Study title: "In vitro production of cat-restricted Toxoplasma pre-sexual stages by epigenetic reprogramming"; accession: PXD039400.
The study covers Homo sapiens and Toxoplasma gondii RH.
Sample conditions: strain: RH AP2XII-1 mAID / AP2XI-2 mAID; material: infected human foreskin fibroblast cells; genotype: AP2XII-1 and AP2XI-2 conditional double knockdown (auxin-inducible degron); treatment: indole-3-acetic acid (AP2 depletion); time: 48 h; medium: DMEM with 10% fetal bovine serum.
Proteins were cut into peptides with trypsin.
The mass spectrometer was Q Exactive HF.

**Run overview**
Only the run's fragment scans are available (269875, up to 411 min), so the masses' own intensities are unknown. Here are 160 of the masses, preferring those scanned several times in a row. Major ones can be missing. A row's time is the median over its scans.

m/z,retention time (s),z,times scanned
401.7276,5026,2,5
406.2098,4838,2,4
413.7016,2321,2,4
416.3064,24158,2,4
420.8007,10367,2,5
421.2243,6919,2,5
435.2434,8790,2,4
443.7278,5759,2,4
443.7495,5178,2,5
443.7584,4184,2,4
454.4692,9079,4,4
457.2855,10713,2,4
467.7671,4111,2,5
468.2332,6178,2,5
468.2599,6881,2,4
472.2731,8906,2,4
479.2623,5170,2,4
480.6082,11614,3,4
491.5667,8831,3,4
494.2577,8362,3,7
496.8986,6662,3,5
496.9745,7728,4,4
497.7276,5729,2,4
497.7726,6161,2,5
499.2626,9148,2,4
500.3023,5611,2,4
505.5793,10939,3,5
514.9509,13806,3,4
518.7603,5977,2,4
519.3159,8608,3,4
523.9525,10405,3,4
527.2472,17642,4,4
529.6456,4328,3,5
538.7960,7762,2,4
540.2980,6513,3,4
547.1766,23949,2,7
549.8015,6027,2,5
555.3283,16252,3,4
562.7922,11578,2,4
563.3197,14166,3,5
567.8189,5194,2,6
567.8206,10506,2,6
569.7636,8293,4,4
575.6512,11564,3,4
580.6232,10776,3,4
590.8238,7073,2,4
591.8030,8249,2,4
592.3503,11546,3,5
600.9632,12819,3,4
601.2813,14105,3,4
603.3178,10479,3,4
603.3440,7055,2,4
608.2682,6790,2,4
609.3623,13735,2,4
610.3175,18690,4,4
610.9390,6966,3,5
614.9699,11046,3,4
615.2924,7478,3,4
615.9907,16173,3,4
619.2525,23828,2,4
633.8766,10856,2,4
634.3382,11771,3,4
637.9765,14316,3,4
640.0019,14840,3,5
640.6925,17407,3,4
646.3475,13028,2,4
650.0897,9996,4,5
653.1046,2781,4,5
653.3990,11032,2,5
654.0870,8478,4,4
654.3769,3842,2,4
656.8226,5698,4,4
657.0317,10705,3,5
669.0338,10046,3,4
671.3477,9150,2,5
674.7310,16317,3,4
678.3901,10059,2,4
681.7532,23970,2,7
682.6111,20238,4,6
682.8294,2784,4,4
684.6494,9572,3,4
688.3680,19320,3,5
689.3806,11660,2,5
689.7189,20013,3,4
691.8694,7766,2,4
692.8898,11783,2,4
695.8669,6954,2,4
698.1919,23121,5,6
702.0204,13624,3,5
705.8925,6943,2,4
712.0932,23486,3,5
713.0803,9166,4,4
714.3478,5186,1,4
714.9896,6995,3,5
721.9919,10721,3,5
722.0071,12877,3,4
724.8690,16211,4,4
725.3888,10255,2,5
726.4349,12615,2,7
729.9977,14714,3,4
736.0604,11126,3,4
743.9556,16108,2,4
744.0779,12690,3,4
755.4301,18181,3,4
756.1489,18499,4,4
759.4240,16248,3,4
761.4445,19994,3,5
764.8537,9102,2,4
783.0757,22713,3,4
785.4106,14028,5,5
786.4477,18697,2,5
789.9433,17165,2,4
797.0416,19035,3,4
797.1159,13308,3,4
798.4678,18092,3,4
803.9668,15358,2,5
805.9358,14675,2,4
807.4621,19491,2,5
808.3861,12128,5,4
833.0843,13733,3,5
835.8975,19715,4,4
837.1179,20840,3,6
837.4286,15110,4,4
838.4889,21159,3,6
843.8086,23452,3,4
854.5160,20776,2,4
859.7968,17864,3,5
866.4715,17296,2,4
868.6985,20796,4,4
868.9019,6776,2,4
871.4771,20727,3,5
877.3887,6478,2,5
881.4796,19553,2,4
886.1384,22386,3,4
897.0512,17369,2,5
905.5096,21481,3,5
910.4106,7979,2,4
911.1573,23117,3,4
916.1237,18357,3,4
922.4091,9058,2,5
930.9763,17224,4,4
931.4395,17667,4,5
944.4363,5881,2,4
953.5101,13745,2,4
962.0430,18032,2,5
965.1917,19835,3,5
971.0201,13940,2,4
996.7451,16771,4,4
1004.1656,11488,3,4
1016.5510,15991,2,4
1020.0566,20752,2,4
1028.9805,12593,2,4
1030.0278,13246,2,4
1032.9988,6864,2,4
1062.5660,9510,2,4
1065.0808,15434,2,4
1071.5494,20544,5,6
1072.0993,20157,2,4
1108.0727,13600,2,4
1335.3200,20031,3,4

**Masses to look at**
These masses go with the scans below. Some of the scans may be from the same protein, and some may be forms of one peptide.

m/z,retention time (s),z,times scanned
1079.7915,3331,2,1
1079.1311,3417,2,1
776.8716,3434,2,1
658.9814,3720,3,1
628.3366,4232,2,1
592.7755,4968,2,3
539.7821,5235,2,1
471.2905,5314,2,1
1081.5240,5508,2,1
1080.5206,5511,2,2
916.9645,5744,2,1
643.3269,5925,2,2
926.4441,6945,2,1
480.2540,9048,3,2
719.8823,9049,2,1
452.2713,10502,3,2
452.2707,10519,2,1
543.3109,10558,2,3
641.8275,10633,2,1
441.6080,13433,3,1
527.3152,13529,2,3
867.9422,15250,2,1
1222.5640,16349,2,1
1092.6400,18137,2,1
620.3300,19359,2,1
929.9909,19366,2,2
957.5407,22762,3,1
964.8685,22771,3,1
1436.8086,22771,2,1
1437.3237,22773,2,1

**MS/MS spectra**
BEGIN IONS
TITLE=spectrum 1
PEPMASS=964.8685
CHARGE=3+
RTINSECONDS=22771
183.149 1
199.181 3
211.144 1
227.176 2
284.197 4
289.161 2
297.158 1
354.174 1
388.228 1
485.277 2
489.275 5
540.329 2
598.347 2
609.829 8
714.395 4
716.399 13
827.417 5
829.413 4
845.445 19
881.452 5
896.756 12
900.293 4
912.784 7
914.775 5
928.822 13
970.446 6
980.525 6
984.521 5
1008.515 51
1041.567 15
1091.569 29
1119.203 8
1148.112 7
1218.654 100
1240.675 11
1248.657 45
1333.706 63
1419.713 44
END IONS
Ions assigned: nothing assigned
Possible identities: unassigned

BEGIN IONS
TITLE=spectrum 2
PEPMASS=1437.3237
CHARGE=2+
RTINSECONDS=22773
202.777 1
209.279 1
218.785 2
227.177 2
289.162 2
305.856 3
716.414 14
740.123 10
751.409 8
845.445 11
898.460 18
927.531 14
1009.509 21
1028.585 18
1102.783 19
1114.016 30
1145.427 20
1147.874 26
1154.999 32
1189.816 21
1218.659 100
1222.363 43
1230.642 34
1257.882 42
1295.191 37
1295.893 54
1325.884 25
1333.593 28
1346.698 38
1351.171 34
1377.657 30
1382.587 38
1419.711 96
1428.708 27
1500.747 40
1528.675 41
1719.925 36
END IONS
Ions assigned:
289.162  y2
716.414  y6
845.445  y7
1218.659  y10
1419.711  y12
227.177  b2
Possible identities:
1) LIGISNLTGGLLSLVSNPLYENITVNR selected as M+3	50%
2) LIGISN(deam)LTGGLLSLVSNPLYENITVNR selected as M+2	5%

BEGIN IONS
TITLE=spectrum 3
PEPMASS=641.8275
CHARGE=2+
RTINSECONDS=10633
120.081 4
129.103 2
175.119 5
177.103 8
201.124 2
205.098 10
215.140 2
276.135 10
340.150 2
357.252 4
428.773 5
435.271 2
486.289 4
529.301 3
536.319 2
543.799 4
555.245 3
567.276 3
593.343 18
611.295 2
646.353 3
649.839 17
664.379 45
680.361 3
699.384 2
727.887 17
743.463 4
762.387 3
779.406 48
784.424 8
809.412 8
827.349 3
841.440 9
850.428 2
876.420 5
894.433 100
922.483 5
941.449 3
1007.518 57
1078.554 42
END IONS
Ions assigned:
175.119  y1
435.271  y3
536.319  y4
593.343  y5
664.379  y6
779.406  y7
894.433  y8
1007.518  y9
1078.554  y10
205.098  b2
276.135  b3
762.387  y7-NH3
876.420  y8-H2O
177.103  a2
215.140  internal TI
120.081  immonium F
Possible identities:
1) GFALDDAGTIFR	99%

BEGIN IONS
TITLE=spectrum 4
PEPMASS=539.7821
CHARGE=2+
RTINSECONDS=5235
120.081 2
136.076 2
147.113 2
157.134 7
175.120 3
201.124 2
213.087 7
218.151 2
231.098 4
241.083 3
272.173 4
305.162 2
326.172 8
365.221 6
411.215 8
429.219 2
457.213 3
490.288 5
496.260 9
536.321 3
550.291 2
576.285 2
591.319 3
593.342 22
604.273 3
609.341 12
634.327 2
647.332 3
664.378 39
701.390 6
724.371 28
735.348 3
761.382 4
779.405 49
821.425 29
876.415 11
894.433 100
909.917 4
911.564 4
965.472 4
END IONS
Against scan 3, this peptide measures about 204.09 Da lighter. Shared peaks include scan 3's y1, y4, y5, y6, y7 and y8.
Ions assigned:
175.120  y1
536.321  y4
593.342  y5
664.378  y6
779.405  y7
894.433  y8
305.162  y2-NH3
876.415  y8-H2O
157.134  a2
120.081  immonium F
Possible identities:
1) ALDDAGTIFR	99%

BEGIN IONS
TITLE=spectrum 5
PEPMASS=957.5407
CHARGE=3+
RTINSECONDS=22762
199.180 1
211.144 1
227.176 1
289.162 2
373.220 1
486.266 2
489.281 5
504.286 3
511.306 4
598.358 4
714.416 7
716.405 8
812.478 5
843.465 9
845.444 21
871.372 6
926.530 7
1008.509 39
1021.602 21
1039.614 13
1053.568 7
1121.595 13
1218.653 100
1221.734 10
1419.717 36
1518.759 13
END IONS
Ions assigned:
289.162  y2
489.281  y4
716.405  y6
845.444  y7
1008.509  y8
1121.595  y9
1218.653  y10
1419.717  y12
227.176  b2
598.358  b6
812.478  b8
926.530  b10
1039.614  b11
1021.602  b11-H2O
1221.734  b13-H2O
199.180  a2
211.144  internal PL
Possible identities:
1) LIGISNLTGGLLSLVSNPLYENITVNR	99%

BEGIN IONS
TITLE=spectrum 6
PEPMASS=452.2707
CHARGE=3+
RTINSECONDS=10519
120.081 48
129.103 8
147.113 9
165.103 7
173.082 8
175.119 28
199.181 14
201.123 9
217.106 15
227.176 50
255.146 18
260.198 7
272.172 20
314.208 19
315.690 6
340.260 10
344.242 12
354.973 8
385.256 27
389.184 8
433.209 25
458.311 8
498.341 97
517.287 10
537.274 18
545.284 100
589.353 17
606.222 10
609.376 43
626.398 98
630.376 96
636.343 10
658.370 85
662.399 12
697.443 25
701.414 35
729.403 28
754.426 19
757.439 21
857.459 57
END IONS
Ions assigned:
175.119  y1
272.172  y2
385.256  y3
498.341  y4
626.398  y5
697.443  y6
545.284  b4
658.370  b5
729.403  b6
857.459  b7
255.146  y2-NH3
609.376  y5-NH3
517.287  a4
630.376  a5
701.414  a6
199.181  internal LL-CO
227.176  internal LL
389.184  internal GW(diox)L
Possible identities:
1) LRGW(diox)LAQLLPR	85%

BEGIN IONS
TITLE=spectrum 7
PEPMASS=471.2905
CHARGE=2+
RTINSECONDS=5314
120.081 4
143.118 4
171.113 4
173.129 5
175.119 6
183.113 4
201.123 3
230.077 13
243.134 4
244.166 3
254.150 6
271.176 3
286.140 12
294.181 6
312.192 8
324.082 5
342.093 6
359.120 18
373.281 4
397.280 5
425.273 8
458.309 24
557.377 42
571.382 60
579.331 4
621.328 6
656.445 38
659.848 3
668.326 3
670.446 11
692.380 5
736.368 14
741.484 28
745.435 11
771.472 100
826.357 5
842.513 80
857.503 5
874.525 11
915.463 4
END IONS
Ions assigned:
175.119  y1
458.309  y4
557.377  y5
656.445  y6
771.472  y7
842.513  y8
171.113  b2
286.140  b3
271.176  y2-NH3
143.118  a2
Possible identities:
1) VADVVGIIR	90%
Probably co-isolated: VTAVPTLLK, 2+, precursor 471.31. Ions: b2 201.123, y3 373.281, y5 571.382, y6 670.446, y7 741.484

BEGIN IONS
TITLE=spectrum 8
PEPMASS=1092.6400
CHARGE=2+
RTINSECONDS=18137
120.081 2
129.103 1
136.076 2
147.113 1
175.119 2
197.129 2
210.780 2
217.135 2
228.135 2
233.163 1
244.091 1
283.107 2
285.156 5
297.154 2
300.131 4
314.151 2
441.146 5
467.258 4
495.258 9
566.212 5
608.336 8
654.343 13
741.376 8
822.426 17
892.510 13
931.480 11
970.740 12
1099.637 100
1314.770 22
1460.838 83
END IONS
Ions assigned:
147.113  y1
1099.637  y10
1460.838  y13
228.135  b2
285.156  b3
129.103  y1-H2O
495.258  b5-NH3
608.336  b6-NH3
244.091  internal DQ
300.131  internal NGQ
654.343  internal PLTDQV
120.081  immonium F
Possible identities:
1) LNGQVLVFTLPLTDQVSVIK	85%

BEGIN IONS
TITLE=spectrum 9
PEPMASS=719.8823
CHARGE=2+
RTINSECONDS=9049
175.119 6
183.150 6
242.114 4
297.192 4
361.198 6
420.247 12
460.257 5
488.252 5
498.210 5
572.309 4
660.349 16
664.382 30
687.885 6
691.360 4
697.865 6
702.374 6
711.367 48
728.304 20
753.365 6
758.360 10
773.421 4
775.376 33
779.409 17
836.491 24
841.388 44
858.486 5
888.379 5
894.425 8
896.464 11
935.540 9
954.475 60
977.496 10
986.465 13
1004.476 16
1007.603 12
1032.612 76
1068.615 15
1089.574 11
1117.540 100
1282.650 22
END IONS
Relative to scan 3, this peptide measures about 156.11 Da heavier. Recurring here: scan 3's y1, y6, y7 and y8. Moved by the same mass: that scan's b2 to 361.198 (b3 here).
Ions assigned:
175.119  y1
664.382  y6
779.409  y7
894.425  y8
1282.650  y12
361.198  b3
660.349  b6
775.376  b7
1004.476  b10
758.360  b7-NH3
986.465  b10-H2O
711.367  precursor-NH3++
Possible identities:
1) RGFALDDAGTIFR	90%

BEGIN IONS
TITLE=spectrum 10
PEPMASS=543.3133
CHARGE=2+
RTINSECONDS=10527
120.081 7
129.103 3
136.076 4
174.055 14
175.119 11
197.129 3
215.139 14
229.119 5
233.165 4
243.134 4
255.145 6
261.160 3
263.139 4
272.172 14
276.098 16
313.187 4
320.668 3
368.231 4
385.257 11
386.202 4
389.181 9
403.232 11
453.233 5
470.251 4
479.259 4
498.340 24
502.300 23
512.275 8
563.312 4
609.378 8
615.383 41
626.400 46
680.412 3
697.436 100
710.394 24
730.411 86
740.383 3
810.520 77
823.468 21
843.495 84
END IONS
Relative to scan 6, the neutral mass is about 269.18 Da lighter. The peaks in common include scan 6's y1, y2, y3, y4, y5 and y6. Moved by the same mass: that scan's b4 to 276.098 (b2 here), b5 to 389.181 (b3 here).
Ions assigned:
175.119  y1
272.172  y2
385.257  y3
498.340  y4
626.400  y5
697.436  y6
810.520  y7
276.098  b2
389.181  b3
255.145  y2-NH3
368.231  y3-NH3
609.378  y5-NH3
680.412  y6-NH3
313.187  internal LAQ
Possible identities:
1) GW(diox)LAQLLPR	90%

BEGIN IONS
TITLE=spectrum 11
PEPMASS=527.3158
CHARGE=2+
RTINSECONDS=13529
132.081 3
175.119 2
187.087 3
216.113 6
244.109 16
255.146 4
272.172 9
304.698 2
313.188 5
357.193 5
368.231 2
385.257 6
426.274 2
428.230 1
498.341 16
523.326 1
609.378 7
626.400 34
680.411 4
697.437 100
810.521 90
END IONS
Compared with scan 10, this peptide measures about 32.00 Da lighter. Recurring here: that scan's y1, y2, y3, y4, y5, y6 and y7. Moved by the same mass: scan 10's b2 to 244.109, b3 to 357.193.
Ions assigned:
175.119  y1
272.172  y2
385.257  y3
498.341  y4
626.400  y5
697.437  y6
810.521  y7
244.109  b2
357.193  b3
428.230  b4
255.146  y2-NH3
368.231  y3-NH3
609.378  y5-NH3
680.411  y6-NH3
216.113  a2
313.188  internal LAQ
426.274  internal LAQL
Possible identities:
1) GWLAQLLPR	99%

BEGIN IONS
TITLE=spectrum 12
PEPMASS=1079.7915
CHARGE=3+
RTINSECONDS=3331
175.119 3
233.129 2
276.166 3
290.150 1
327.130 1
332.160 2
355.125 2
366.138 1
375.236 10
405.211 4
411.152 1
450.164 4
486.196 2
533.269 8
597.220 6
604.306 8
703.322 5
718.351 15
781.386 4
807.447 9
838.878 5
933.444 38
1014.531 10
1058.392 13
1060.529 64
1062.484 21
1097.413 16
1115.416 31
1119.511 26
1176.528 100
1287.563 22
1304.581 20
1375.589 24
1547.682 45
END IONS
Ions assigned:
175.119  y1
276.166  y2
405.211  y3
533.269  y4
604.306  y5
718.351  y6
933.444  y8
1062.484  y9
1119.511  y10
1176.528  y11
1304.581  y12
1547.682  y15
1375.589  y27++
1058.392  b11
1115.416  b12
1287.563  y12-NH3
411.152  b4-H2O
597.220  b6-H2O
1097.413  b12-H2O
332.160  internal PYA
Possible identities:
1) EPDSGEGEGEAGPYALEN(deam)GAQGGESQNAQETR selected as M+2	90%

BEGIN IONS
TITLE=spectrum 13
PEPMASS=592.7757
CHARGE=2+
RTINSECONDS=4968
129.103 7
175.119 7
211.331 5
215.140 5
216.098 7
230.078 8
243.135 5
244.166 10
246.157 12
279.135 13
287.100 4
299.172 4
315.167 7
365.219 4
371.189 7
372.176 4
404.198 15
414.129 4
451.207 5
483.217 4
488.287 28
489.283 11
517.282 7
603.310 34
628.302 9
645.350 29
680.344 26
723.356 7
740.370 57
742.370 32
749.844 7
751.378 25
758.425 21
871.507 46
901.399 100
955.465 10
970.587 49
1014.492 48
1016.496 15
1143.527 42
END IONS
Ions assigned:
244.166  y2
404.198  y3
517.282  y4
680.344  y5
751.378  y6
955.465  y8
230.078  b2
287.100  b3
129.103  y1-H2O
Possible identities:
1) NDGFAYLC(cam)PK	90%

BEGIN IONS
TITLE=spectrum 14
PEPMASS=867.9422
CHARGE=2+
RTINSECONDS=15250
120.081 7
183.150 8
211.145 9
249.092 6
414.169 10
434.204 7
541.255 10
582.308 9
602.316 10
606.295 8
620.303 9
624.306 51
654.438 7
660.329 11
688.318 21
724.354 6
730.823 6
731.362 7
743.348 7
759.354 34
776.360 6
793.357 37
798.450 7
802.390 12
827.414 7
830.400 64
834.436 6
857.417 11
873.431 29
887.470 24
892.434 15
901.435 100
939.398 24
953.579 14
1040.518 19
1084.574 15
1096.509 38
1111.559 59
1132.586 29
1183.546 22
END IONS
Ions assigned:
414.169  y3
624.306  y5
834.436  y7
541.255  b5
688.318  b6
759.354  b7
830.400  b8
901.435  b9
1111.559  b11
606.295  y5-H2O
887.470  y8-H2O
660.329  a6
731.362  a7
873.431  a9
183.150  internal PL-CO
211.145  internal PL
249.092  internal TM(ox)
120.081  immonium F
Possible identities:
1) AHFQGFAAAPLPLTM(ox)F	90%

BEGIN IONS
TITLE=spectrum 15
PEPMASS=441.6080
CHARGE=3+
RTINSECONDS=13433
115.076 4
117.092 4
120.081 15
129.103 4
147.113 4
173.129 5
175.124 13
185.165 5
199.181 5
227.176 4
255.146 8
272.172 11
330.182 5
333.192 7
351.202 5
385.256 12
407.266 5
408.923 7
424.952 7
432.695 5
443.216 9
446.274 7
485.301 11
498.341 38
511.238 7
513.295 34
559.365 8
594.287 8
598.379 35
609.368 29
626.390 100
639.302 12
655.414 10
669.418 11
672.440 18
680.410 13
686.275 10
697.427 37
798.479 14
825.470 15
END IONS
Against scan 6, the neutral mass is about 31.99 Da lighter. The peaks in common include that scan's y2, y3, y4 and y5. Shifted by that mass: that scan's b4 to 513.295, b7 to 825.470.
Ions assigned:
272.172  y2
385.256  y3
498.341  y4
626.390  y5
513.295  b4
825.470  b7
255.146  y2-NH3
609.368  y5-NH3
680.410  y6-NH3
485.301  a4
199.181  internal LL-CO
227.176  internal LL
Possible identities:
1) LRGWLAQLLPR	99%

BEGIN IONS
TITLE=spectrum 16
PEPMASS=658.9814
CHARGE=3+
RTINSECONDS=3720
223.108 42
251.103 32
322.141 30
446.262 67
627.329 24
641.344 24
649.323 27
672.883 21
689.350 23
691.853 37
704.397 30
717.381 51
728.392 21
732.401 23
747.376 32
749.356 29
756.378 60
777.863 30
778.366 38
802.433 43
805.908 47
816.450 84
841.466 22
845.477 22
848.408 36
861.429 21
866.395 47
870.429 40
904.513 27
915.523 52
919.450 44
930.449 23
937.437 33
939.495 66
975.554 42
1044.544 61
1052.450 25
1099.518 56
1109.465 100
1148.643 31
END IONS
Ions assigned:
446.262  y4
689.350  y6
802.433  y7
939.495  y8
1099.518  y9
749.356  y13++
777.863  y14++
251.103  b2
322.141  b3
223.108  a2
778.366  y14++ isotope
Possible identities:
1) SYAVGPSDVC(cam)HIQDPTTK	99%

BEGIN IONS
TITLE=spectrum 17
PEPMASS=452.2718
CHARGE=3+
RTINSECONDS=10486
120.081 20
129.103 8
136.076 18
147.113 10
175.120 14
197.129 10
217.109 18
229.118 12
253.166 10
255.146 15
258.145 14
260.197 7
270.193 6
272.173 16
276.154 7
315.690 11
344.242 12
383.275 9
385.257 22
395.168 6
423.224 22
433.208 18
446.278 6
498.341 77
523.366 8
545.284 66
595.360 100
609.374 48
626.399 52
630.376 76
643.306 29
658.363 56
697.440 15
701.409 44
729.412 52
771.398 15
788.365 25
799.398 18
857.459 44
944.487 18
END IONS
Same precursor as scan 6. Recurring here: that scan's b6, b7, y1, y2, y3, y4, y5 and y6.
Ions assigned:
175.120  y1
272.173  y2
385.257  y3
498.341  y4
626.399  y5
697.440  y6
270.193  b2
545.284  b4
658.363  b5
729.412  b6
857.459  b7
255.146  y2-NH3
609.374  y5-NH3
253.166  b2-NH3
630.376  a5
701.409  a6
Possible identities:
1) LRGW(diox)LAQLLPR	90%

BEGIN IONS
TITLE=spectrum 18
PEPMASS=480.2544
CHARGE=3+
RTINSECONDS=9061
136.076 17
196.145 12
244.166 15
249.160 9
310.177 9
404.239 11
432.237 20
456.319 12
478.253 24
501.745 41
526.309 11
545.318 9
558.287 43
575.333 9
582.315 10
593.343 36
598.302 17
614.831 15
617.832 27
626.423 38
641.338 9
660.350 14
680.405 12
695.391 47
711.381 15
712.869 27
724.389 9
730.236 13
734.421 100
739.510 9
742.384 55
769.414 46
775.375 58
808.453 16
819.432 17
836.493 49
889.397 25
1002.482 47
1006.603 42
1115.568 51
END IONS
Ions assigned:
593.343  y5
432.237  b4
545.318  b5
660.350  b6
775.375  b7
575.333  y5-H2O
404.239  a4
Possible identities:
1) RGFALDDAGTIFR	90%

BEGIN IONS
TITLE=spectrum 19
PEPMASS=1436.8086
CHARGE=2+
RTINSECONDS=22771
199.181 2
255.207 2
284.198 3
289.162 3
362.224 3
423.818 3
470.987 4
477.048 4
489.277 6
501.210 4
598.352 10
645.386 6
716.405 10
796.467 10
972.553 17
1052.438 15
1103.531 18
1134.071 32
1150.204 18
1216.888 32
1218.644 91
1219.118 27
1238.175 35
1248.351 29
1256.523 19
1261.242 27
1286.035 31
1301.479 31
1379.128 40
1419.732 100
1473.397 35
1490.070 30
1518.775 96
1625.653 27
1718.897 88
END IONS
Ions assigned:
289.162  y2
489.277  y4
716.405  y6
1218.644  y10
1419.732  y12
1518.775  y13
1718.897  y15
284.198  b3
598.352  b6
199.181  a2
Possible identities:
1) LIGISNLTGGLLSLVSNPLYENITVNR selected as M+2	90%

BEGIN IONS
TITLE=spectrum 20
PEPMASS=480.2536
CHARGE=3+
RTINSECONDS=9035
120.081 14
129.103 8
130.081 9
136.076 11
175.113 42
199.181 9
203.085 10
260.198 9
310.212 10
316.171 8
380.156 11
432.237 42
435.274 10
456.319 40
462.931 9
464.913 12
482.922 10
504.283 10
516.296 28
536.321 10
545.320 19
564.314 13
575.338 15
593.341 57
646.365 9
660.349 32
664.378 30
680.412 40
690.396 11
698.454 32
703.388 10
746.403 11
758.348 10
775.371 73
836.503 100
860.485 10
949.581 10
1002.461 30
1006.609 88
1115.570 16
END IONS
The same precursor as scan 18 and at about the same time. The peaks in common include scan 18's b4, b5, b6, b7 and y5.
Ions assigned:
435.274  y3
536.321  y4
593.341  y5
664.378  y6
432.237  b4
545.320  b5
660.349  b6
775.371  b7
646.365  y6-H2O
758.348  b7-NH3
120.081  immonium F
Possible identities:
1) RGFALDDAGTIFR	99%

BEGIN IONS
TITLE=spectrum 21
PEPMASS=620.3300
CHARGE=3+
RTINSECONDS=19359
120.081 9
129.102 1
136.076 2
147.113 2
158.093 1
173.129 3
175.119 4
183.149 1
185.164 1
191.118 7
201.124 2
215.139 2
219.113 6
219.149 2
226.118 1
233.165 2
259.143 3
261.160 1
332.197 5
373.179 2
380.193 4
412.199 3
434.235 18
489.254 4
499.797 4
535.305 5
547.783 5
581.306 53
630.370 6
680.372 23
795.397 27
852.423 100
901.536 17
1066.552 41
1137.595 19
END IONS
Ions assigned:
175.119  y1
434.235  y4
581.306  y5
680.372  y6
795.397  y7
852.423  y8
1066.552  y10
1137.595  y11
219.113  b2
332.197  b3
158.093  y1-NH3
259.143  y2-NH3
191.118  a2
215.139  internal TL
233.165  internal FL-CO
261.160  internal FL
120.081  immonium F
Possible identities:
1) AFLFGSVATLGDVFSATR	99%

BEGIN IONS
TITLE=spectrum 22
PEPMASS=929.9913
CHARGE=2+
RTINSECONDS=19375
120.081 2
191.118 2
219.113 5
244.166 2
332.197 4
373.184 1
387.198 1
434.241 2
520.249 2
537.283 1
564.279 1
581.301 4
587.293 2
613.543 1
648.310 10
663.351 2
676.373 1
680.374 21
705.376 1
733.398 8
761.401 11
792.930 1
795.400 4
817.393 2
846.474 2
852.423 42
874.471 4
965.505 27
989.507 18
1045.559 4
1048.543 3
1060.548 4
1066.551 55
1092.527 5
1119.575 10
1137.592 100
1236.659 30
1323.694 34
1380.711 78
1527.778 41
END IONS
The same neutral mass as scan 21, at another charge and at about the same time. Recurring here: that scan's b3, y4, y5, y6, y7, y8, y10 and y11.
Ions assigned:
434.241  y4
581.301  y5
680.374  y6
795.400  y7
852.423  y8
965.505  y9
1066.551  y10
1137.592  y11
1236.659  y12
1323.694  y13
1380.711  y14
1527.778  y15
219.113  b2
332.197  b3
564.279  y5-NH3
663.351  y6-NH3
1048.543  y10-H2O
1119.575  y11-H2O
191.118  a2
120.081  immonium F
Possible identities:
1) AFLFGSVATLGDVFSATR	99%
Probably co-isolated: RSEFQLIDLSDDGFC(cam)TLLLENGETKDDLMLPK, 4+, precursor 928.96. Ions: y2 244.166, b3 373.184, b4 520.249, b5 648.310, b8 989.507

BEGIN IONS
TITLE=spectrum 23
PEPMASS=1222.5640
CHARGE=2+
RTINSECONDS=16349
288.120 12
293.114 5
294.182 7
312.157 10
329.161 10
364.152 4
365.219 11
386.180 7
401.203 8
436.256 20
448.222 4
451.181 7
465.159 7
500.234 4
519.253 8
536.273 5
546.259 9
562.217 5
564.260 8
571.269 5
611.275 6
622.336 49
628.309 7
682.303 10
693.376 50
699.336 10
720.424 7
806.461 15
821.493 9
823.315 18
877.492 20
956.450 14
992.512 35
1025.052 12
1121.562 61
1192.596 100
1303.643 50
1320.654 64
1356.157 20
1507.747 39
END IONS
Ions assigned: nothing assigned
Possible identities: unknown

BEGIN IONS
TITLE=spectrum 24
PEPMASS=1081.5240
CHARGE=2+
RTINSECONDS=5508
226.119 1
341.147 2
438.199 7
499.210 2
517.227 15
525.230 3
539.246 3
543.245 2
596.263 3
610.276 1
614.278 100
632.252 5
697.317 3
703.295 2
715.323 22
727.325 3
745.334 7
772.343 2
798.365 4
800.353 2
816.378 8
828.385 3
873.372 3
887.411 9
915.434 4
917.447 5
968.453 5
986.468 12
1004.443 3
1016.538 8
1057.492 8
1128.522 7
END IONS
Ions assigned:
517.227  y5
614.278  y6
715.323  y7
915.434  y9
1004.443  b11
499.210  y5-H2O
596.263  y6-H2O
697.317  y7-H2O
873.372  b10-H2O
1057.492  b12-H2O
1128.522  b13-H2O
226.119  internal PQ
341.147  internal PQD
438.199  internal PPQD
525.230  internal PPQDS
Possible identities:
1) TSAPSGSSSELAAVTVTPPQDSA selected as M+2	60%

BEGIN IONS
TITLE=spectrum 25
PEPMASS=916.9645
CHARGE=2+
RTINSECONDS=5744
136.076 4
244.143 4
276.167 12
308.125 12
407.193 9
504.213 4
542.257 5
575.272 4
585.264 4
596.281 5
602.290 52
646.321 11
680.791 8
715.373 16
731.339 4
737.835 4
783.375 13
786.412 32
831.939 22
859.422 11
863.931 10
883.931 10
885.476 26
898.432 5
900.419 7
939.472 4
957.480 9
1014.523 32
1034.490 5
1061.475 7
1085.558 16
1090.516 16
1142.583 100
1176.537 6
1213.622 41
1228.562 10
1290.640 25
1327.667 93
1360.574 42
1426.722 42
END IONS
Ions assigned:
276.167  y2
602.290  y6
715.373  y7
786.412  y8
885.476  y9
1014.523  y10
1085.558  y11
1142.583  y12
1213.622  y13
1327.667  y14
1426.722  y15
308.125  b3
407.193  b4
585.264  y6-NH3
731.339  b8-NH3
136.076  immonium Y
Possible identities:
1) SGYVVNAGAEVALPGGDTR	99%
Probably co-isolated: MDKEETKDWILPSDYDHAEAEAR, 3+, precursor 917.09. Ions: b4 504.213, y6 646.321, y7 783.375, y12 1360.574

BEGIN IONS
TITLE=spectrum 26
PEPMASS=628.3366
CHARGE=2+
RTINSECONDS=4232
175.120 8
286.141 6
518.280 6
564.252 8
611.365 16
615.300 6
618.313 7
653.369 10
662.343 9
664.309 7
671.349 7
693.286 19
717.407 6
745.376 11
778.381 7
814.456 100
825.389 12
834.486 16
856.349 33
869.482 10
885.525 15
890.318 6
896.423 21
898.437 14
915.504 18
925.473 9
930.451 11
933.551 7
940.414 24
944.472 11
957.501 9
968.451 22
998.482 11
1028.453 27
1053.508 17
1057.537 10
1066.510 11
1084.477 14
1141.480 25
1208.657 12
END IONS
Ions assigned:
175.120  y1
717.407  y6
814.456  y7
915.504  y8
518.280  y9-NH3++
Possible identities:
1) TTHTPWVLSGR selected as M+1	85%

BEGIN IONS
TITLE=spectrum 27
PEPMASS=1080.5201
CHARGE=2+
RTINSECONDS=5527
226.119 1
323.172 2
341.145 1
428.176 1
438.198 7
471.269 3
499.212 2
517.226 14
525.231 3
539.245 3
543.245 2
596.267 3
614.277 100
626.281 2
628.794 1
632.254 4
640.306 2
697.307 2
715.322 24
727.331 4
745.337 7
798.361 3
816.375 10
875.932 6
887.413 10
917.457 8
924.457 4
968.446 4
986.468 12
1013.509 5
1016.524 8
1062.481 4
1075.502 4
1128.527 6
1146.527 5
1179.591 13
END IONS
Ions assigned:
517.226  y5
614.277  y6
715.322  y7
1146.527  b13
499.212  y5-H2O
596.267  y6-H2O
226.119  internal PQ
323.172  internal PPQ
341.145  internal PQD
428.176  internal PQDS
438.198  internal PPQD
525.231  internal PPQDS
Possible identities:
1) TSAPSGSSSELAAVTVTPPQDSA	60%

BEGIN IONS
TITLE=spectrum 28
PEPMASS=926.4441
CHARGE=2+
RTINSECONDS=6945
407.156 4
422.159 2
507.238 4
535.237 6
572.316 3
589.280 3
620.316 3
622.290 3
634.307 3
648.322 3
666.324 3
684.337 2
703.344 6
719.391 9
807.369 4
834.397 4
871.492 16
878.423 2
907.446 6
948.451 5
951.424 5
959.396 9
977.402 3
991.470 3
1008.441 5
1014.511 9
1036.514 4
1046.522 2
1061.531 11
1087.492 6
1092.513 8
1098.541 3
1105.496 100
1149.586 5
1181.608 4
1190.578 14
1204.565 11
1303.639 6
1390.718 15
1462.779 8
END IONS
Ions assigned:
622.290  y5
807.369  y8
951.424  y10
1008.441  y11
1105.496  y12
1204.565  y13
535.237  b5
648.322  b6
1087.492  y12-H2O
507.238  a5
Possible identities:
1) IGC(cam)GFLVPGGSGGASIC(cam)DK	90%
Probably co-isolated: YEEELEINDFPQTAR, 2+, precursor 927.43. Ions: b3 422.159, y5 572.316, y6 719.391, y8 948.451, y10 1190.578

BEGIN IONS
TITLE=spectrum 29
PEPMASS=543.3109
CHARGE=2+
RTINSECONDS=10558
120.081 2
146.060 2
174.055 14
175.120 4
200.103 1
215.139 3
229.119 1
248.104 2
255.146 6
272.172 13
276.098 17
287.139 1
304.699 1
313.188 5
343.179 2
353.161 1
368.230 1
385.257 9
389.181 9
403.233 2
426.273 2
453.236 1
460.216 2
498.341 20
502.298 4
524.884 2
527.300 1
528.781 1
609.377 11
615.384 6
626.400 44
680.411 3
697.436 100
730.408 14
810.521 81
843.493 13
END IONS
The same precursor as scan 10. Recurring here: scan 10's b3, y1, y2, y3, y4, y5, y6 and y7.
Ions assigned:
175.120  y1
272.172  y2
385.257  y3
498.341  y4
626.400  y5
697.436  y6
810.521  y7
276.098  b2
389.181  b3
460.216  b4
255.146  y2-NH3
368.230  y3-NH3
609.377  y5-NH3
680.411  y6-NH3
248.104  a2
200.103  internal AQ
313.188  internal LAQ
426.273  internal LAQL
Possible identities:
1) GW(diox)LAQLLPR	90%

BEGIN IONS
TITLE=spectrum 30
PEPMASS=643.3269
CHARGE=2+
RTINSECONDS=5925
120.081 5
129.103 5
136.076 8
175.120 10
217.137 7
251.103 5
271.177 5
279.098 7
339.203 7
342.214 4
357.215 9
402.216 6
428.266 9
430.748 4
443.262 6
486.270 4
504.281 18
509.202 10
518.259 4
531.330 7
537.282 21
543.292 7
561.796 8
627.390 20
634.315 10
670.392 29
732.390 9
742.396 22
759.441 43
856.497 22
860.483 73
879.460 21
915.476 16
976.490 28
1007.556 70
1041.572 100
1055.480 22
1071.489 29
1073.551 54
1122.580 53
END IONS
Ions assigned:
531.330  y4
759.441  y6
860.483  y7
430.748  y7++
1007.556  y8
504.281  y8++
1122.580  y9
561.796  y9++
279.098  b2
129.103  y1-H2O
357.215  y3-H2O
509.202  b4-H2O
251.103  a2
634.315  precursor-H2O++
486.270  internal TLDR
120.081  immonium F
136.076  immonium Y
Possible identities:
1) YDFTLDRLDK	99%

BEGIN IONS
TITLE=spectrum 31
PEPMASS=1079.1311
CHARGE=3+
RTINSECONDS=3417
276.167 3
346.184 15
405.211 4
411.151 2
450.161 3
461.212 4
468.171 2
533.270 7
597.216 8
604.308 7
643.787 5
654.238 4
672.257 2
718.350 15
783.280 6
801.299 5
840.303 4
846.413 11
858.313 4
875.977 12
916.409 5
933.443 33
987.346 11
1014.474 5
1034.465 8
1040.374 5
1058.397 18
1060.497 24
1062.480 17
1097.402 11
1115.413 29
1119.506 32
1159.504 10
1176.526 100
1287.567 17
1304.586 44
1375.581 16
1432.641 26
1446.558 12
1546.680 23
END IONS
Ions assigned:
276.167  y2
405.211  y3
533.270  y4
604.308  y5
718.350  y6
846.413  y7
933.443  y8
1062.480  y9
1119.506  y10
1176.526  y11
1304.586  y12
1432.641  y14
1546.680  y15
1060.497  y20++
672.257  b7
801.299  b8
858.313  b9
987.346  b10
1058.397  b11
1115.413  b12
1446.558  b15
916.409  y8-NH3
1159.504  y11-NH3
1287.567  y12-NH3
643.787  y12-H2O++
411.151  b4-H2O
468.171  b5-H2O
597.216  b6-H2O
654.238  b7-H2O
783.280  b8-H2O
840.303  b9-H2O
1040.374  b11-H2O
1097.402  b12-H2O
Possible identities:
1) EPDSGEGEGEAGPYALENGAQGGESQNAQETR selected as M+1	99%

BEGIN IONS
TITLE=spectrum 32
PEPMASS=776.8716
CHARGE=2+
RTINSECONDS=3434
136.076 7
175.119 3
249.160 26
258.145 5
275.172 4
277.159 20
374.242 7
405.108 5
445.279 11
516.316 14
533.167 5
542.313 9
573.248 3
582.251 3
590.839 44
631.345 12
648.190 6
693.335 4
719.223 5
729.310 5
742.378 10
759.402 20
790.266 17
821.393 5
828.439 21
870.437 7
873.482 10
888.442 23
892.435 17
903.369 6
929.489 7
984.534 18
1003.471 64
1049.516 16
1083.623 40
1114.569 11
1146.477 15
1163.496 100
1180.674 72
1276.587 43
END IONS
Ions assigned:
275.172  y2
374.242  y3
445.279  y4
516.316  y5
631.345  y6
759.402  y7
888.442  y8
1003.471  y9
1163.496  y10
582.251  y10++
1276.587  y11
277.159  b2
258.145  y2-NH3
742.378  y7-NH3
870.437  y8-H2O
1146.477  y10-NH3
573.248  y10-H2O++
249.160  a2
405.108  internal C(cam)DE
533.167  internal C(cam)DEQ
136.076  immonium Y
Possible identities:
1) LYIC(cam)DEQDAAVQK	99%

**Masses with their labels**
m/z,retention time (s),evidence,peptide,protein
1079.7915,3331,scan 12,EPDSGEGEGEAGPYALEN(deam)GAQGGESQNAQETR selected as M+2,Putative transporter (B6KFG9)
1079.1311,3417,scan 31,EPDSGEGEGEAGPYALENGAQGGESQNAQETR selected as M+1,Putative transporter (B6KFG9)
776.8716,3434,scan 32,LYIC(cam)DEQDAAVQK,Putative transporter (B6KFG9)
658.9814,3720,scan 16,SYAVGPSDVC(cam)HIQDPTTK,"Outer membrane, OMP85 family protein (B6KIE3)"
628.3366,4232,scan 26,TTHTPWVLSGR selected as M+1,"Outer membrane, OMP85 family protein (B6KIE3)"
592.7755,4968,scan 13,NDGFAYLC(cam)PK,Putative transporter (B6KFG9)
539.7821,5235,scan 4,ALDDAGTIFR,Putative transporter (B6KFG9)
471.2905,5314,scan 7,VADVVGIIR,Putative transporter (B6KFG9)
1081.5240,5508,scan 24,TSAPSGSSSELAAVTVTPPQDSA selected as M+2 (uncertain),"Putative transporter (B6KFG9), if the peptide is right"
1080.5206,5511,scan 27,TSAPSGSSSELAAVTVTPPQDSA (uncertain),"Putative transporter (B6KFG9), if the peptide is right"
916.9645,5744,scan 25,SGYVVNAGAEVALPGGDTR,"Outer membrane, OMP85 family protein (B6KIE3)"
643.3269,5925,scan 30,YDFTLDRLDK,"Outer membrane, OMP85 family protein (B6KIE3)"
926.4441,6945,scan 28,IGC(cam)GFLVPGGSGGASIC(cam)DK,"Outer membrane, OMP85 family protein (B6KIE3)"
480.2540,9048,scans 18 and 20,RGFALDDAGTIFR,Putative transporter (B6KFG9)
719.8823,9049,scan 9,RGFALDDAGTIFR,Putative transporter (B6KFG9)
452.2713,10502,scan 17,LRGW(diox)LAQLLPR,Putative transporter (B6KFG9)
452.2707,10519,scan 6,LRGW(diox)LAQLLPR,Putative transporter (B6KFG9)
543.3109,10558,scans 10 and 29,GW(diox)LAQLLPR,Putative transporter (B6KFG9)
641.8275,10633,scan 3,GFALDDAGTIFR,Putative transporter (B6KFG9)
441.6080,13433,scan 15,LRGWLAQLLPR,Putative transporter (B6KFG9)
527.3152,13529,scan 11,GWLAQLLPR,Putative transporter (B6KFG9)
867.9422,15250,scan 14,AHFQGFAAAPLPLTM(ox)F,"Outer membrane, OMP85 family protein (B6KIE3)"
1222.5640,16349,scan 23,not assigned,-
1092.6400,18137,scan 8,LNGQVLVFTLPLTDQVSVIK,SF3A1
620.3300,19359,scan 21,AFLFGSVATLGDVFSATR,"Outer membrane, OMP85 family protein (B6KIE3)"
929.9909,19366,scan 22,AFLFGSVATLGDVFSATR,"Outer membrane, OMP85 family protein (B6KIE3)"
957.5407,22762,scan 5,LIGISNLTGGLLSLVSNPLYENITVNR,Putative transporter (B6KFG9)
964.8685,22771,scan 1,not assigned,-
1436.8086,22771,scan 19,LIGISNLTGGLLSLVSNPLYENITVNR selected as M+2,Putative transporter (B6KFG9)
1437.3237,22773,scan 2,LIGISNLTGGLLSLVSNPLYENITVNR selected as M+3 (uncertain),"Putative transporter (B6KFG9), if the peptide is right"

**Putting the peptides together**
- Scans 3, 4, 5, 6, 7, 9, 10, 11, 12, 13, 15, 17, 18, 19, 20, 29, 31 and 32: 10 peptides of Putative transporter (BN1205_090480, B6KFG9, Toxoplasma gondii). These scans cover residues 38-48, 95-104, 121-133, 273-317, 389-397 and 455-481 of its 566 residues. Scans 2, 24 and 27 may belong here too.
- Scans 14, 16, 21, 22, 25, 26, 28 and 30: 7 peptides of Outer membrane, OMP85 family protein (BN1205_043700, B6KIE3, Toxoplasma gondii). These scans cover residues 306-315, 358-376, 380-395, 429-458, 476-493 and 553-570 of its 644 residues.